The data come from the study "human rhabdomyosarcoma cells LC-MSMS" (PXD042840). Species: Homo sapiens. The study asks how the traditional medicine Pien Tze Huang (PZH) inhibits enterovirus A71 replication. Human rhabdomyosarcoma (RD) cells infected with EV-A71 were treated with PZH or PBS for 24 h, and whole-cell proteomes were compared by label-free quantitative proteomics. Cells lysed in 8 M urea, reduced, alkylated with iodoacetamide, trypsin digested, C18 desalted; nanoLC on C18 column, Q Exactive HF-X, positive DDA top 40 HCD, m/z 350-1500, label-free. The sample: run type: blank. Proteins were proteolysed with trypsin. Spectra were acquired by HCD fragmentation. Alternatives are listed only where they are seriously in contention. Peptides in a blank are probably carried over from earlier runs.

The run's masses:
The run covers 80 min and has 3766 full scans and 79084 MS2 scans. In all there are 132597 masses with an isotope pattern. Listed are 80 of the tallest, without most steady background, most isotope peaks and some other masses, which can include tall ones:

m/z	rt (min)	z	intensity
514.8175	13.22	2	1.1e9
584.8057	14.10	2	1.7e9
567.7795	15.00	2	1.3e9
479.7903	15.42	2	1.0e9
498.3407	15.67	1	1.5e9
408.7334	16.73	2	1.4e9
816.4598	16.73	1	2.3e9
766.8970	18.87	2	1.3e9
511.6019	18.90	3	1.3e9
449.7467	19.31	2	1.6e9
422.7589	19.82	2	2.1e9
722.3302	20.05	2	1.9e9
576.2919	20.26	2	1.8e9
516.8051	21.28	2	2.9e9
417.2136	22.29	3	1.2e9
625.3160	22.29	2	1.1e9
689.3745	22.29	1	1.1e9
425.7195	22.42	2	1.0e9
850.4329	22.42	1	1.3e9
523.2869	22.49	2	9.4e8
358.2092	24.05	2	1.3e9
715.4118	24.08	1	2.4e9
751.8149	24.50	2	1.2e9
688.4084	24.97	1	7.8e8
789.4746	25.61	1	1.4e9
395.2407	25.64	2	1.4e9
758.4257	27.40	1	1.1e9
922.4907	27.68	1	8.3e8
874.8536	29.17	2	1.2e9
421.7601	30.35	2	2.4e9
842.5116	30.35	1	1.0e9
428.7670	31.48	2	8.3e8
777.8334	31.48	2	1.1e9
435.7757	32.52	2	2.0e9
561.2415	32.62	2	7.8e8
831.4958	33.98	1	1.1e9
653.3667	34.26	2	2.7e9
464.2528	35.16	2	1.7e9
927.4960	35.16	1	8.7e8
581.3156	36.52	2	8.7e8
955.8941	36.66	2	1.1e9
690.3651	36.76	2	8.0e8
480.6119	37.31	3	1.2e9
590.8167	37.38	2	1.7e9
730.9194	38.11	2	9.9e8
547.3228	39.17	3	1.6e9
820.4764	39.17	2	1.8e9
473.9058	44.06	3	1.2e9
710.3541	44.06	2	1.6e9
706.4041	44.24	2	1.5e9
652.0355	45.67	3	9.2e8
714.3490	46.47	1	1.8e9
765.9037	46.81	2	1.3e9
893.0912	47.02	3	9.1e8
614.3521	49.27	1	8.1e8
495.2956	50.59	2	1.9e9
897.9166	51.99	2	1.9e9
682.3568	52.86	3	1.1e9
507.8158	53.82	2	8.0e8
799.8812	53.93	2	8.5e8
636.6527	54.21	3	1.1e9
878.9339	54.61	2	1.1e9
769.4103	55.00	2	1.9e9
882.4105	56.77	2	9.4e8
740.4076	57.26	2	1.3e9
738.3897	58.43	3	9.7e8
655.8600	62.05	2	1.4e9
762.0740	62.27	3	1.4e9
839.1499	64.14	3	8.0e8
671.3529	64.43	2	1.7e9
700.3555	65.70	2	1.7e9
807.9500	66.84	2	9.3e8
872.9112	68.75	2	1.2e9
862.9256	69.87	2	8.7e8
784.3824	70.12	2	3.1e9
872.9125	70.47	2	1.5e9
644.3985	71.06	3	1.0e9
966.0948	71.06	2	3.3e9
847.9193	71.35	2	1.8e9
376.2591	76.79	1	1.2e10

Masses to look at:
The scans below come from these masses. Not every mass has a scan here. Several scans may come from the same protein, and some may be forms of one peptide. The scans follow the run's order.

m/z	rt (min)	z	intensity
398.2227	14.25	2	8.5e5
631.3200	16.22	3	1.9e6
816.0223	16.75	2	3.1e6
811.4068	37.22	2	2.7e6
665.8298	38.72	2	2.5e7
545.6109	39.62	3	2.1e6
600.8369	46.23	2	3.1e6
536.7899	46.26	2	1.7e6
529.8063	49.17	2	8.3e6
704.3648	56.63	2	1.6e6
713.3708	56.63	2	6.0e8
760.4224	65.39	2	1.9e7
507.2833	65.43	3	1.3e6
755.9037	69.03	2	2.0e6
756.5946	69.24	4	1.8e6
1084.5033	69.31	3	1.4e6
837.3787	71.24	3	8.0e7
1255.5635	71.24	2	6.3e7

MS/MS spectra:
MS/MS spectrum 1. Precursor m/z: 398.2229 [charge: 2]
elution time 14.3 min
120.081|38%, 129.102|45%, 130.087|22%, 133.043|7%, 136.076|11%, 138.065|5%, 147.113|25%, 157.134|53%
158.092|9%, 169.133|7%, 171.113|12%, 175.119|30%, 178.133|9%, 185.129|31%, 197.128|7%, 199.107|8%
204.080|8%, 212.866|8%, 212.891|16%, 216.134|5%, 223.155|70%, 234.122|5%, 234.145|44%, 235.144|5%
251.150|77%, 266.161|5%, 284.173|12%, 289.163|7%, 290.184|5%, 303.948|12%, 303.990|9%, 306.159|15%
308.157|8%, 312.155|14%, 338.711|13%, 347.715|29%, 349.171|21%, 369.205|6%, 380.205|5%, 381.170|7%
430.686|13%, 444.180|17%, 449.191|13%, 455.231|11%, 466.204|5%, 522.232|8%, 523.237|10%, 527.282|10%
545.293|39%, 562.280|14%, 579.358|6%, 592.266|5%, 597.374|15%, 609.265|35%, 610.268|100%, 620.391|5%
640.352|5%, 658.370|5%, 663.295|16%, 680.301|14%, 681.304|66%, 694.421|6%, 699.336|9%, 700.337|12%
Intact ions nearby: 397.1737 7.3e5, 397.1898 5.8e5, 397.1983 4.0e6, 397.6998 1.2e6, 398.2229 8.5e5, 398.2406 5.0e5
Explained peaks: y1 +K 147.113; y2 +S 234.145; y3 +N(deam) 349.171; y5 +PV 545.293; b2 +HL 251.150; y1-H2O 129.102; y1-NH3 130.087; y2-H2O 216.134; y5-H2O 527.282; a2 223.155; PVN(deam) internal 312.155
Peptide call: HLPVN(deam)SK
Confidence: 0.99

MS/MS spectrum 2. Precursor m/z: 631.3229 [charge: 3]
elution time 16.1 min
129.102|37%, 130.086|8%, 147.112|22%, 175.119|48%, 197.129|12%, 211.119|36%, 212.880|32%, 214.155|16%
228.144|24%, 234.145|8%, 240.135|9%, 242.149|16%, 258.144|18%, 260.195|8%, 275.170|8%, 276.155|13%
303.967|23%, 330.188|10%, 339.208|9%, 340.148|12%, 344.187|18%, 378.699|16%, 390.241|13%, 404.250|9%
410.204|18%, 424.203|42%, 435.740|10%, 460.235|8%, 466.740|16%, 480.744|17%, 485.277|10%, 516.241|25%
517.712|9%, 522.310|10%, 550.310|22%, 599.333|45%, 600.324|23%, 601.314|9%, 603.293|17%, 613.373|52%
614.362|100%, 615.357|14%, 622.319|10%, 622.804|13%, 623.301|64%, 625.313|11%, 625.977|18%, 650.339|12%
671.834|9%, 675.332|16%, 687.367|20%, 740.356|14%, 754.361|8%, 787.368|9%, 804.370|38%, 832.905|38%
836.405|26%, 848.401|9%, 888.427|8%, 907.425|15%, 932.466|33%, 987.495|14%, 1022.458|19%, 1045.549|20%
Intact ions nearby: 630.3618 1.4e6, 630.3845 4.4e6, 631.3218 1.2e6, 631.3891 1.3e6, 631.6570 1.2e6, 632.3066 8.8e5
Explained peaks: y1 +R 175.119; y5 675.332; y6 +E 804.370; y7 +K 932.466; y7^2 466.740; y8 +L 1045.549; y9^2 +C(cam) 603.293; y13^2 832.905; b2 +AR 228.144; b5 +PPQ 550.310; b6 +H 687.367; b6^2 344.187; b7^2 +C(cam) 424.203; b8^2 +L 480.744; b2-NH3 211.119; a5 522.310; prec-H2O^3 625.313
Peptide call: ARPPQHC(cam)LKEEELER
Confidence: 0.99

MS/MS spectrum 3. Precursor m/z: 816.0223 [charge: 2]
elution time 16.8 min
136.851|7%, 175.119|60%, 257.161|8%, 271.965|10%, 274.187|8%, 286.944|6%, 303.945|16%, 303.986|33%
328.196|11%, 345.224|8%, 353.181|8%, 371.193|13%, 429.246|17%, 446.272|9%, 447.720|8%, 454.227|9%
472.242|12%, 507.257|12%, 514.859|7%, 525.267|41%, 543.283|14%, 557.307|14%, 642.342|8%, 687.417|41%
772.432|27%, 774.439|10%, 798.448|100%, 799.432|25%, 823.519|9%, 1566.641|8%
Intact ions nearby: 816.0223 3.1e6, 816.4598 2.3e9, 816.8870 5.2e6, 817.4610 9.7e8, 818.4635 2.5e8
Explained peaks: no ion series assigned
Peptide call: no reliable match

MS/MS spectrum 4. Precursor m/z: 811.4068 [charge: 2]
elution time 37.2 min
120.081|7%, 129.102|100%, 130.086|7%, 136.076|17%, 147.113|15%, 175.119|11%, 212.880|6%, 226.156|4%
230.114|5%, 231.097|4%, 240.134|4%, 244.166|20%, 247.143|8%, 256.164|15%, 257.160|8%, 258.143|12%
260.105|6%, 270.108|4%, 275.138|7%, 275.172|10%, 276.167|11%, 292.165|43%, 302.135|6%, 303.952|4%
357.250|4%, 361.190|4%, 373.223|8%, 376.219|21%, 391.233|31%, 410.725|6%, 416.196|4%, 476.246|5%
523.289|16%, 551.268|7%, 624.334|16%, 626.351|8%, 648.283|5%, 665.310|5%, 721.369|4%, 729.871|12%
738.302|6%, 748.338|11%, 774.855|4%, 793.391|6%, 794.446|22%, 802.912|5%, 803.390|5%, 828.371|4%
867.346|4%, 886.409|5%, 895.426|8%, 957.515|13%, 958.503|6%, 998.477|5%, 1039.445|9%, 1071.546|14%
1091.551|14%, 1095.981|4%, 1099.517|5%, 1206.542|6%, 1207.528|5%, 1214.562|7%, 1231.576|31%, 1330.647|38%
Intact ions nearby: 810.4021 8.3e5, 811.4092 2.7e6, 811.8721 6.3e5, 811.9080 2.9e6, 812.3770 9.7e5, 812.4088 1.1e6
Explained peaks: y1 +K 147.113; y2 +Q 275.172; y3 +T 376.219; y4 +F 523.289; y5 +T 624.334; y7 +GL 794.446; y9 +NY 1071.546; y10 +C(cam) 1231.576; y11 +V 1330.647; y12^2 +K 729.871; b2 +YK 292.165; b3 +V 391.233; b4 +C(cam) 551.268; b5 +N 665.310; b6 +Y 828.371; b8 +GL 998.477; b9 +T 1099.517; y1-H2O 129.102; y1-NH3 130.086; y2-H2O 257.160; y2-NH3 258.143; y10-NH3 1214.562; b2-NH3 275.138; b3-H2O 373.223; b5-NH3 648.283; TQ internal 230.114; VC(cam) internal 260.105; immonium F 120.081; immonium Y 136.076
Peptide call: YKVC(cam)NYGLTFTQK
Confidence: 0.99

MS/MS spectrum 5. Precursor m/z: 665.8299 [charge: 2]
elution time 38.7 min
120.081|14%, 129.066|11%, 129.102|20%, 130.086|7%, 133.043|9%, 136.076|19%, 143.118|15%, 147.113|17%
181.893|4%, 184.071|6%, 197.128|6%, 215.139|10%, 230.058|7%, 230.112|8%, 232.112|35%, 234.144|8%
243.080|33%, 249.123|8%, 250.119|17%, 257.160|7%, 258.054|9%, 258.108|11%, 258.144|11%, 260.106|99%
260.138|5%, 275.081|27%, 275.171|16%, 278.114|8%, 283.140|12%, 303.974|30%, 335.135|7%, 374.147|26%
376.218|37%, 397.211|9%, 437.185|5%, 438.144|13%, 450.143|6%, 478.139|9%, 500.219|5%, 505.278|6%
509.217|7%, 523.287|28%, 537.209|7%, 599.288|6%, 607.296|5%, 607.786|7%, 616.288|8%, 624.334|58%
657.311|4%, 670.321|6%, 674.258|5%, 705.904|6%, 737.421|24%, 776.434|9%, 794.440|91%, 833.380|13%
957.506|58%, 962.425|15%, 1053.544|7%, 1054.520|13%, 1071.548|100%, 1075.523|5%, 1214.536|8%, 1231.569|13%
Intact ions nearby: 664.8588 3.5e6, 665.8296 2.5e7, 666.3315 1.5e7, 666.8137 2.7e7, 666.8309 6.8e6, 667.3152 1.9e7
Relative to scan 4, the neutral mass is about 291.15 Da lighter. Shared peaks include scan 4's y1, y2, y3, y4, y5, y7, y9 and y10. Shifted by that mass: that scan's b4 to 260.106 (b2 here), b5 to 374.147 (b3 here), b6 to 537.209 (b4 here).
Explained peaks: y1 +K 147.113; y2 +Q 275.171; y3 +T 376.218; y4 +F 523.287; y5 +T 624.334; y6 +L 737.421; y7 +G 794.440; y8 +Y 957.506; y9 +N 1071.548; y10 +C(cam) 1231.569; y10^2 616.288; b2 +VC(cam) 260.106; b3 +N 374.147; b4 +Y 537.209; y1-H2O 129.102; y1-NH3 130.086; y2-H2O 257.160; y2-NH3 258.144; y4-H2O 505.278; y7-H2O 776.434; y9-H2O 1053.544; y9-NH3 1054.520; y10-NH3 1214.536; y10-H2O^2 607.296; y10-NH3^2 607.786; a2 232.112; a4 509.217; prec-NH3^2 657.311; LT-H2O internal 197.128; LT internal 215.139; TQ internal 230.112; TF internal 249.123; NY-CO internal 250.119; C(cam)N internal 275.081; NY internal 278.114; NYG internal 335.135; C(cam)NY internal 438.144; immonium F 120.081; immonium C(cam) 133.043; immonium Y 136.076
Peptide call: VC(cam)NYGLTFTQK
Confidence: 0.99
Likely co-fragmented peptide: GAEIEYAMAYSK [z=2] - b2 129.066; y2 234.144; b3 258.108; y5 599.288; y6 670.321; y7 833.380; y8 962.425

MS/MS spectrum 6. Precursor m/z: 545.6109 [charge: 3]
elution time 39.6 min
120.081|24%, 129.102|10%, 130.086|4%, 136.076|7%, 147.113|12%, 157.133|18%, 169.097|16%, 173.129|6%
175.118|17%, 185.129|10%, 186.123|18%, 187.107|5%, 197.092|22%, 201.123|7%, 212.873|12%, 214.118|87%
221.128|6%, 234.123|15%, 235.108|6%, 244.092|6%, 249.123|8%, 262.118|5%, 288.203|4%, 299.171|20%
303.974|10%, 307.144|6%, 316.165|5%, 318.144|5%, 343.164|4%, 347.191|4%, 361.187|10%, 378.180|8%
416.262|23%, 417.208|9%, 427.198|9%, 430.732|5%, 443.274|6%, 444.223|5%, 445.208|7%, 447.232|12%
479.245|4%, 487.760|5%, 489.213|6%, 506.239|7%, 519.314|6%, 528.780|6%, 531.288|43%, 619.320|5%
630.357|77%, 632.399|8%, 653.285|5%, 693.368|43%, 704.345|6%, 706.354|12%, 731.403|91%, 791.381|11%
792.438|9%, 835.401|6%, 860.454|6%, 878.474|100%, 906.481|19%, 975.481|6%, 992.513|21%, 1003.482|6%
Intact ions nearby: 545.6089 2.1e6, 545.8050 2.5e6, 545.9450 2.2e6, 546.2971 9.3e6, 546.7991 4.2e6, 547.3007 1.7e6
Explained peaks: y1 +K 147.113; y2 +C(cam) 307.144; y3 +A 378.180; y4 +Q 506.239; y5 +I 619.320; y6 +S 706.354; y7 +E 835.401; b2 +VN 214.118; b3 +Q(deam) 343.164; y1-H2O 129.102; y1-NH3 130.086; y4-NH3 489.213; b2-NH3 197.092; a2 186.123
Peptide call: VNQ(deam)IGSVTESIQAC(cam)K
Confidence: 0.45
Other contenders: VNQ(deam)IGSVTESLQAC(cam)K, probability 0.45; VNQIGSVTESIQAC(cam)K isolated at M+1, probability 0.05

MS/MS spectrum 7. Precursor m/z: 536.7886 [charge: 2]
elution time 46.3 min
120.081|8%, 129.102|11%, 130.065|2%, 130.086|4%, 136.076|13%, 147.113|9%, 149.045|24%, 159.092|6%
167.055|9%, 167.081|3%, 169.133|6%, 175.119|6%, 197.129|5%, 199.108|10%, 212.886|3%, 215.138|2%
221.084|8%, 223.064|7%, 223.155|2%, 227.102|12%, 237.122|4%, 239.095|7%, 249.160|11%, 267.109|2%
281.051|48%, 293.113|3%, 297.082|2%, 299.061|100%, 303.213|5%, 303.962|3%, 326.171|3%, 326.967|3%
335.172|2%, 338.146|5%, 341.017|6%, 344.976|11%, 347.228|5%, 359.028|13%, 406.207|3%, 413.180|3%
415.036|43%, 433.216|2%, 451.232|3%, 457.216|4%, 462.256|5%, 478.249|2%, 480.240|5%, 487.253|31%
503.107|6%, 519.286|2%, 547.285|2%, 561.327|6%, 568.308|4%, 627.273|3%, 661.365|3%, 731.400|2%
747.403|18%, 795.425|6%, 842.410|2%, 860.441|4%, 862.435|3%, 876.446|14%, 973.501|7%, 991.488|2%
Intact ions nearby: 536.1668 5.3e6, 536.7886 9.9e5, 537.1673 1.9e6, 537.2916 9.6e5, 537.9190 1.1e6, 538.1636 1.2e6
Explained peaks: y1 +K 147.113; y3 +TV 347.228; y4 +D 462.256; y5 +V 561.327; y6 +W 747.403; y7 +E 876.446; y8 +P 973.501; y8^2 487.253; b2 +VP 197.129; b3 +E 326.171; y1-H2O 129.102; y1-NH3 130.086; y8-H2O^2 478.249; a2 169.133; PEW internal 413.180; PEWVD internal 627.273; immonium W 159.092
Peptide call: VPEWVDTVK
Confidence: 0.99

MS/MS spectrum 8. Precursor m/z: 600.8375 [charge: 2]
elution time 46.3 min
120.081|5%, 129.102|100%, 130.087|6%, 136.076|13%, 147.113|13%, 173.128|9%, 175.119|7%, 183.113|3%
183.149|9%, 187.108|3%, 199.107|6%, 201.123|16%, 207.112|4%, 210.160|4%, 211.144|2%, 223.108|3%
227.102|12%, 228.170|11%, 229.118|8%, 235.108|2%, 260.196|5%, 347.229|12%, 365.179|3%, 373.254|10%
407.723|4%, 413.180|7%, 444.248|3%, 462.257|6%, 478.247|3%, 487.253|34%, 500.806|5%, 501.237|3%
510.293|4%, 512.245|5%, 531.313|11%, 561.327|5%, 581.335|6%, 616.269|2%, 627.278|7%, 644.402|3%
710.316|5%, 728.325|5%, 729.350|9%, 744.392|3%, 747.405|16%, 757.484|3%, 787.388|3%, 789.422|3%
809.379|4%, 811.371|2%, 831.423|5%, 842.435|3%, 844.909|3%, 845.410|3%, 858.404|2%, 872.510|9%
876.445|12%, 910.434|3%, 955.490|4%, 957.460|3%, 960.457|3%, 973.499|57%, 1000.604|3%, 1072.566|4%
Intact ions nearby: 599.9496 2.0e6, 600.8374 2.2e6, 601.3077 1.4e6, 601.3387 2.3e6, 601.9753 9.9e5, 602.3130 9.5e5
Relative to scan 7, the neutral mass is about 128.10 Da heavier. Shared peaks include that scan's y1, y3, y4, y5, y6, y7, y8 and y8^2.
Explained peaks: y1 +K 147.113; y3 +TV 347.229; y4 +D 462.257; y5 +V 561.327; y6 +W 747.405; y7 +E 876.445; y8 +P 973.499; y8^2 487.253; y9 +V 1072.566; b2 +KV 228.170; b8 955.490; b8^2 478.247; y1-H2O 129.102; y1-NH3 130.087; y4-H2O 444.248; b2-H2O 210.160; b2-NH3 211.144; PEW internal 413.180; PEWVD internal 627.278; PEWVDT internal 728.325
Peptide call: KVPEWVDTVK
Confidence: 0.99

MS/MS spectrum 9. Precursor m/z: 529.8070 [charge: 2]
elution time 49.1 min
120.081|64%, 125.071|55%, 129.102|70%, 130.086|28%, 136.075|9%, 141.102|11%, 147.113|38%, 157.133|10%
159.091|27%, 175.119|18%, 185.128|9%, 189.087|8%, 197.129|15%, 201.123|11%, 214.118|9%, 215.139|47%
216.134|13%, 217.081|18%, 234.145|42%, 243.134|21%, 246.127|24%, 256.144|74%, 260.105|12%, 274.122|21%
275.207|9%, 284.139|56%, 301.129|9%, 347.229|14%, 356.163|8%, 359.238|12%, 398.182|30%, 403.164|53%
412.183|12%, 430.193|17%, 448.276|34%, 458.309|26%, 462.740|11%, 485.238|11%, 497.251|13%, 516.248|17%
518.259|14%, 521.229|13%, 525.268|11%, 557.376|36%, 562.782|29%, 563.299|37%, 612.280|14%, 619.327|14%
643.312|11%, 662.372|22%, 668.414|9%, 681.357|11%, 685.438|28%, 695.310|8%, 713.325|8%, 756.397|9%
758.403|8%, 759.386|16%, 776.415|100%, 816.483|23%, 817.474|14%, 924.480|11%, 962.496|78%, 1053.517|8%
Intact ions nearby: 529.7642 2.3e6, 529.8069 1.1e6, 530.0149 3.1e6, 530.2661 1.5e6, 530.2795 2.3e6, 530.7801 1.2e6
Explained peaks: y1 +R 175.119; y3 +LA 359.238; y4 +V 458.309; y5 +V 557.376; y6 +Q 685.438; y7 +M 816.483; b2 +EL 243.134; y6-NH3 668.414; b3-H2O 356.163; a2 215.139
Peptide call: ELMQVVLAR
Confidence: 0.99
Likely co-fragmented peptide: C(cam)LELFSELAEDKENYKK [z=4] - y1 147.113; b2 274.122; y2 275.207; b3 403.164; b4 516.248; y5 681.357; y7 924.480; y8 1053.517

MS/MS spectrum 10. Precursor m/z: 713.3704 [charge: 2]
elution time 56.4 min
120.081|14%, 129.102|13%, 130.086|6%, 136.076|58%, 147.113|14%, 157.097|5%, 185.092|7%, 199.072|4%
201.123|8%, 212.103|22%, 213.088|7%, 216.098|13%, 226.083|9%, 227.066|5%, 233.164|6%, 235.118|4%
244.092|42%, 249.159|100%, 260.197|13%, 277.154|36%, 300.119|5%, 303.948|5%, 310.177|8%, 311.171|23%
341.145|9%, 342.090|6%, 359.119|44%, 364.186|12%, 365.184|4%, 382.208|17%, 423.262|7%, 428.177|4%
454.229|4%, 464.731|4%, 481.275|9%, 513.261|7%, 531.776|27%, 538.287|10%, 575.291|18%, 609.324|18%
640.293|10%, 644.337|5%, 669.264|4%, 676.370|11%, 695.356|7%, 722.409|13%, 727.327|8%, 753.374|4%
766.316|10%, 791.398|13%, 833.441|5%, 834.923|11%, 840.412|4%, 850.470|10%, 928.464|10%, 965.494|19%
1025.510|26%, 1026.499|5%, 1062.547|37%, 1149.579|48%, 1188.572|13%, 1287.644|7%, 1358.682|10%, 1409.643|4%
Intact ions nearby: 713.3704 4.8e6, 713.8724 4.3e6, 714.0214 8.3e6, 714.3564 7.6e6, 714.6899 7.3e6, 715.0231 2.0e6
Explained peaks: y1 +K 147.113; y2 +Y 310.177; y3 +L 423.262; y4 +D 538.287; y5 +A 609.324; y6 +L 722.409; y7 +Q 850.470; y8 +D 965.494; y9 +P 1062.547; y9^2 531.776; y10 +S 1149.579; y10^2 575.291; b2 +YI 277.154; b3 +S 364.186; y1-H2O 129.102; y1-NH3 130.086; y7-NH3 833.441; a2 249.159; SP-CO internal 157.097; SP internal 185.092; IS internal 201.123; PD internal 213.088; DQ-CO internal 216.098; DQ internal 244.092; SPD internal 300.119; PDQ internal 341.145; SPDQ internal 428.177; PDQL internal 454.229; PDQLAD internal 640.293; immonium Y 136.076
Peptide call: YISPDQLADLYK
Confidence: 0.99

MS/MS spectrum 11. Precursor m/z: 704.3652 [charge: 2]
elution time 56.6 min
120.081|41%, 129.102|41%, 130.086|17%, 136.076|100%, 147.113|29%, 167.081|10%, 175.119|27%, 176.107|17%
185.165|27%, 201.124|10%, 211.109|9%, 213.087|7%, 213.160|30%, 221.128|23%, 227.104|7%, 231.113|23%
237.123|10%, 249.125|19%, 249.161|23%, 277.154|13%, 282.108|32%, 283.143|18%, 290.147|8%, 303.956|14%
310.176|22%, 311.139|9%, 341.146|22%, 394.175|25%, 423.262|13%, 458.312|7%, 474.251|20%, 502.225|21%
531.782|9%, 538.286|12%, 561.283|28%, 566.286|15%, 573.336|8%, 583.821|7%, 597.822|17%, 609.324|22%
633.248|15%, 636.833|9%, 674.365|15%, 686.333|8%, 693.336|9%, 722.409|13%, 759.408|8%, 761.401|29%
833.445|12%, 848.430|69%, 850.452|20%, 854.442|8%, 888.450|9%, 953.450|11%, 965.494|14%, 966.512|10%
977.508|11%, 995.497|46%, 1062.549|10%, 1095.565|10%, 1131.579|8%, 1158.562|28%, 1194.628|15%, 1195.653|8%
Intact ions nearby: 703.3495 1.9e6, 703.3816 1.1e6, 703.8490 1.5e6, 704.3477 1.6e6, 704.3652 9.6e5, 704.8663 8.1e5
Against scan 10, the neutral mass is about 18.01 Da lighter. The peaks in common include scan 10's y2, y3, y4, y5, y6, y8, y9 and y9^2. Shifted by that mass, divided by the ion's charge: that scan's y10 to 1131.579, y10^2 to 566.286.
Explained peaks: y1 +K 147.113; y2 +Y 310.176; y3 +L 423.262; y4 +D 538.286; y5 +A 609.324; y6 +L 722.409; y8 +DQ 965.494; y9 +P 1062.549; y9^2 531.782; y10 +S(-h2o) 1131.579; y10^2 566.286; b2 +YI 277.154; y1-H2O 129.102; y1-NH3 130.086; y7-NH3 833.445; y8-H2O^2 474.251; a2 249.161; S(-h2o)PD internal 282.108; PDQ internal 341.146; immonium Y 136.076
Peptide call: YIS(-h2o)PDQLADLYK
Confidence: 0.90

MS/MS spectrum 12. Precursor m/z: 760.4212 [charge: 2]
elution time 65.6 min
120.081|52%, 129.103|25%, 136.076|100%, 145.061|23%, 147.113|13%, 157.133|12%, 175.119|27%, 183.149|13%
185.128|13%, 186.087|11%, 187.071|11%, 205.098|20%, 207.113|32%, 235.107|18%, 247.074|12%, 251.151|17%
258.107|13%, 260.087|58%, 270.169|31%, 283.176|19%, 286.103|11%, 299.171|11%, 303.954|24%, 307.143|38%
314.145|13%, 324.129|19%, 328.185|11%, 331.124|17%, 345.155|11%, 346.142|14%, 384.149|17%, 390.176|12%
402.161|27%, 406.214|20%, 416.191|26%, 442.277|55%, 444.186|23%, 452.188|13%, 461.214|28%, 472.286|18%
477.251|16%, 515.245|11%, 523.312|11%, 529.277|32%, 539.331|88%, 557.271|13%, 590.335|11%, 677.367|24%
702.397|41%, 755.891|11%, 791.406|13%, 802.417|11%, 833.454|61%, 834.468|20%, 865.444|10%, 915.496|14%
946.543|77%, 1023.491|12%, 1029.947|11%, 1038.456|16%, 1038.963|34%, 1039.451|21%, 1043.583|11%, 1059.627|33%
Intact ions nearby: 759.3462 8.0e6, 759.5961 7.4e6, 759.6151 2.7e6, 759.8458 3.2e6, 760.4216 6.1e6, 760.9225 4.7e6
Explained peaks: y1 +K 147.113; y2 +C(cam) 307.143; y3 +V 406.214; y4 +A 477.251; y5 +L 590.335; y6 +S 677.367; y8 +GV 833.454; y9 +L 946.543; y10 +I 1059.627; b2 +FG 205.098; b4 +AN 390.176; b5 +A 461.214; b11 1043.583; y1-H2O 129.103; b5-NH3 444.186; b6-NH3 557.271; NAI internal 299.171; GANA internal 314.145; immonium F 120.081
Peptide call: FGANAILGVSLAVC(cam)K
Confidence: 0.99

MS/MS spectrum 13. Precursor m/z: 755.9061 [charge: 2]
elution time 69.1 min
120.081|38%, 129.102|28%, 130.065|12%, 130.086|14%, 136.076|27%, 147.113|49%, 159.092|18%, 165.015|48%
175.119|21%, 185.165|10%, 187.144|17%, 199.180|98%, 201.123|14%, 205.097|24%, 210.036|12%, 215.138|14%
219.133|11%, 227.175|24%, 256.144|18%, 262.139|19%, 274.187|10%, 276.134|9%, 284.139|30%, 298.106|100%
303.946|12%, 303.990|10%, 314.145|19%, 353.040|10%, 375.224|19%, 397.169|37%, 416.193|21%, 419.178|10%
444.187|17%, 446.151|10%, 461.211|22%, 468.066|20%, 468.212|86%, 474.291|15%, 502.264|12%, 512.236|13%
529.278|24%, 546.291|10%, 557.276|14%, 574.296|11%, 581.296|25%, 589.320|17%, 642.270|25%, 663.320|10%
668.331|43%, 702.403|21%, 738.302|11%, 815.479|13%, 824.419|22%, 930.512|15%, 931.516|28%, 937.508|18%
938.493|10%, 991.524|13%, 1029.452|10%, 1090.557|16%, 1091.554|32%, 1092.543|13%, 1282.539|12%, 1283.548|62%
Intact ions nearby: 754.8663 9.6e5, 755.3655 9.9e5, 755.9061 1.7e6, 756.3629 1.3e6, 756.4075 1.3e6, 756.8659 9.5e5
Against scan 12, this peptide measures about 9.03 Da lighter. The peaks in common include scan 12's b2, b5 and y1. Shifted by that mass: scan 12's y2 to 298.106, y4 to 468.212, y5 to 581.296, y6 to 668.331, y8 to 824.419.
Explained peaks: y1 +K 147.113; y2 +C(triox) 298.106; y3 +V 397.169; y4 +A 468.212; y5 +L 581.296; y6 +S 668.331; y8 +GV 824.419; y9 +L 937.508; b2 +FG 205.097; b3 +A 276.134; b5 +NA 461.211; b6 +I 574.296; b10 930.512; y1-H2O 129.102; y1-NH3 130.086; b5-NH3 444.187; b6-NH3 557.276; GANA internal 314.145; immonium F 120.081
Peptide call: FGANAILGVSLAVC(triox)K
Confidence: 0.90

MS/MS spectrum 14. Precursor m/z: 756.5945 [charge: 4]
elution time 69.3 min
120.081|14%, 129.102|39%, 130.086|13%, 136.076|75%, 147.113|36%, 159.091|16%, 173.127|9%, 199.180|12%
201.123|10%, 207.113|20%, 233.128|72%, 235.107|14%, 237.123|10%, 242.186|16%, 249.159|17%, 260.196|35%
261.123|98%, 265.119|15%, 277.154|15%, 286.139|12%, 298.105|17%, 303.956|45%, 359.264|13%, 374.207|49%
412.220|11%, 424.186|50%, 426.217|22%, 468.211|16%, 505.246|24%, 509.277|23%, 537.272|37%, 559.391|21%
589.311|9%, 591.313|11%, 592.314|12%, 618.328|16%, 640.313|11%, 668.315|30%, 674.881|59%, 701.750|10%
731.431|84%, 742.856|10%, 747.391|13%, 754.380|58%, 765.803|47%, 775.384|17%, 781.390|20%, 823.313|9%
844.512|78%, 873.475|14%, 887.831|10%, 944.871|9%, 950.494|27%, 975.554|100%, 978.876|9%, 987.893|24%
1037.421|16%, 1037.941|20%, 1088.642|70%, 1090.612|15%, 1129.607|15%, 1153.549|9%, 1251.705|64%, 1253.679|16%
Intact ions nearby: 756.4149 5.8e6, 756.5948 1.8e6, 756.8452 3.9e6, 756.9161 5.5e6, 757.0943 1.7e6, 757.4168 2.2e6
Explained peaks: y1 +K 147.113; y5 589.311; y6 +W 775.384; y12^2 765.803; y13^2 +D 823.313; y14^2 +E 887.831; y16^2 +SI 987.893; y17^2 +V 1037.421; b2 +SF 235.107; b5 +IKD 591.313; b6 +Y 754.380; b7^2 +P 426.217; b8 +V 950.494; b13^2 747.391; y1-H2O 129.102; y1-NH3 130.086; y16-H2O^2 978.876; a2 207.113; immonium F 120.081; immonium Y 136.076; immonium W 159.091
Peptide call: SFIKDYPVVSIEDPFDQDDWGAWQK plus a potassium ion in place of a proton (+37.956 Da), site not determined
Confidence: 0.90

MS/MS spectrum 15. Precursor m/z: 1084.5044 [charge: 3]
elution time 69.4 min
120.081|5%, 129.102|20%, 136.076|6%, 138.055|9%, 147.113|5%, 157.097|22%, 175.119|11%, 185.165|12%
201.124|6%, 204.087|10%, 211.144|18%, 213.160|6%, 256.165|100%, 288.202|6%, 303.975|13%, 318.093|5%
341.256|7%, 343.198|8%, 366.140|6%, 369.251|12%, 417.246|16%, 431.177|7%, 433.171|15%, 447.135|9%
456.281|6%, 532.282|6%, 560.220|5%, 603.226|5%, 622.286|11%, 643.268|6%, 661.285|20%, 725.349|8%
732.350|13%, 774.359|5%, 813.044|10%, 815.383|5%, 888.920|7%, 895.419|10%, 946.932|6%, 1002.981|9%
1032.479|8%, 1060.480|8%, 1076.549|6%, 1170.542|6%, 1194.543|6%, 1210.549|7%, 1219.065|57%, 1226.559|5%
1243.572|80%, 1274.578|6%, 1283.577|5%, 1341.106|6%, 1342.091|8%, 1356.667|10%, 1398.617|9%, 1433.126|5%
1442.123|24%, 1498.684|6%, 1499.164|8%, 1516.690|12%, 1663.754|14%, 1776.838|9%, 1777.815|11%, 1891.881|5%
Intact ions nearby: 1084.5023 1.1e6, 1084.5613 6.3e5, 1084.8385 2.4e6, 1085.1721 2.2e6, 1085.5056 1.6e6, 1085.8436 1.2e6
Explained peaks: y1 +R 175.119; y3 +LE 417.246; y4 +D 532.282; y6 +AE 732.350; y7 +Y 895.419; y8 +H 1032.479; y10 +PN 1243.572; y10^2 622.286; y11 +I 1356.667; y12 +C(cam) 1516.690; y13 +F 1663.754; y14 +L 1776.838; y14^2 888.920; y15 +D 1891.881; y16^2 +L 1002.981; y17^2 +D 1060.480; y19^2 +GY 1170.542; y20^2 +P 1219.065; y21^2 +E 1283.577; y22^2 +D 1341.106; y23^2 +D 1398.617; y24^2 +S 1442.123; y25^2 +I 1498.684; b2 +GV 157.097; b3 +V 256.165; b4 +I 369.251; b5 +S 456.281; b8 +DDE 815.383; y10-NH3 1226.559; y20-NH3^2 1210.549; y21-H2O^2 1274.578; y24-H2O^2 1433.126; a2 129.102; a4 341.256; VI-CO internal 185.165; IS internal 201.124; IP internal 211.144; VI internal 213.160; SDD internal 318.093; ISDD internal 431.177; PGYD internal 433.171; SDDE internal 447.135; PGYDLD internal 661.285; immonium F 120.081; immonium Y 136.076
Peptide call: GVVISDDEPGYDLDLFC(cam)IPNHYAEDLER
Confidence: 0.99

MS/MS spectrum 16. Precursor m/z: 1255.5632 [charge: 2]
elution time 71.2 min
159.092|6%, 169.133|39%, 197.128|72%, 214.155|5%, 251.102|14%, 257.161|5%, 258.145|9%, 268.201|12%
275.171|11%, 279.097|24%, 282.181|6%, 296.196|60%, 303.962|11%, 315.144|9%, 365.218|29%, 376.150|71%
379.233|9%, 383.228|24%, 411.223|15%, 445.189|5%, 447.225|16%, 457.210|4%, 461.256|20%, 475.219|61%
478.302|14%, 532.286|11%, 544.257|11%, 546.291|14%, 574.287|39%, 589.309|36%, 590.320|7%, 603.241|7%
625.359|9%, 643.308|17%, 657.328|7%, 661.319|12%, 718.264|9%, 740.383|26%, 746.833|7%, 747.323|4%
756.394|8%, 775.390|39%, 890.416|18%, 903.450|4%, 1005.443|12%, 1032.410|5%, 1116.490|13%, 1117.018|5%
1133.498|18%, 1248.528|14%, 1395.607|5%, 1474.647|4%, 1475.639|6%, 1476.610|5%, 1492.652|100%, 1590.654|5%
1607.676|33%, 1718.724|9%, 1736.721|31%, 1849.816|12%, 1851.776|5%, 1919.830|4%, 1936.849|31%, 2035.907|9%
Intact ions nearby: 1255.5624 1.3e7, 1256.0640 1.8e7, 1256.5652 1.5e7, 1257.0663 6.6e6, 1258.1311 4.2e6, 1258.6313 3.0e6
Explained peaks: y2 +QK 275.171; y3 +W 461.256; y4 +A 532.286; y5 +G 589.309; y6 +W 775.390; y7 +D 890.416; y8 +D 1005.443; y9 +Q 1133.498; y10 +D 1248.528; y11 +F 1395.607; y12 +P 1492.652; y12^2 746.833; y13 +D 1607.676; y14 +E 1736.721; y15 +I 1849.816; y16 +S 1936.849; y17 +V 2035.907; b2 +DY 279.097; b3 +P 376.150; b4 +V 475.219; b5 +V 574.287; b6 +S 661.319; b8 +IE 903.450; y2-H2O 257.161; y2-NH3 258.145; y12-H2O 1474.647; y13-NH3 1590.654; b4-H2O 457.210; b6-H2O 643.308; b7-H2O 756.394; a2 251.102; a4 447.225; a5 546.291; PV-CO internal 169.133; PV internal 197.128; PVV internal 296.196; WQ internal 315.144; PVVS internal 383.228; PFDQD internal 603.241; PVVSIE internal 625.359; PFDQDD internal 718.264; immonium W 159.092; y12-H2O+i 1475.639
Peptide call: DYPVVSIEDPFDQDDWGAWQK
Confidence: 0.99

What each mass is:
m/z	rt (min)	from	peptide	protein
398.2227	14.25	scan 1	HLPVN(deam)SK	CEBPZ
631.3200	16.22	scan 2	ARPPQHC(cam)LKEEELER	PLPP2
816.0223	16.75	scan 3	not assigned	-
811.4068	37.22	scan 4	YKVC(cam)NYGLTFTQK	VDAC3
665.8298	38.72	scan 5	VC(cam)NYGLTFTQK	VDAC3
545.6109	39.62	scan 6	VNQ(deam)IGSVTESIQAC(cam)K (I or L uncertain)	ENO1 (or a close relative)
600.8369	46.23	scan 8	KVPEWVDTVK	RPS19
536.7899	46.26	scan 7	VPEWVDTVK	RPS19
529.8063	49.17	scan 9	ELMQVVLAR	AP1S1
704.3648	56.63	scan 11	YIS(-h2o)PDQLADLYK	ENO1
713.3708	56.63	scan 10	YISPDQLADLYK	ENO1
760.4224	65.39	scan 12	FGANAILGVSLAVC(cam)K	ENO1 (or a close relative)
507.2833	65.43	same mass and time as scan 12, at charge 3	FGANAILGVSLAVC(cam)K	ENO1 (or a close relative)
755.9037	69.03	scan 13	FGANAILGVSLAVC(triox)K	ENO1 (or a close relative)
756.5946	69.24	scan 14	SFIKDYPVVSIEDPFDQDDWGAWQK with a potassium ion in place of a proton (+37.956 Da) (unlocalised)	ENO1
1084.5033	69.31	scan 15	GVVISDDEPGYDLDLFC(cam)IPNHYAEDLER	HPRT1
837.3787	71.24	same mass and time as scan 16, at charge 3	DYPVVSIEDPFDQDDWGAWQK	ENO1
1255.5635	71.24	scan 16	DYPVVSIEDPFDQDDWGAWQK	ENO1

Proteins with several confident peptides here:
- Scans 4 and 5: 2 peptides of Non-selective voltage-gated ion channel VDAC3 (VDAC3, Q9Y277). These scans cover residues 62-74 of its 283 residues.
- Scans 6, 10, 11, 12, 13, 14 and 16: 5 peptides of Alpha-enolase (ENO1, P06733). These scans cover residues 106-120, 270-306 and 344-358 of its 434 residues. 2 of the peptides could also come from a close relative.
- Scans 7 and 8: 2 peptides of Small ribosomal subunit protein eS19 (RPS19, P39019). These scans cover residues 29-38 of its 145 residues.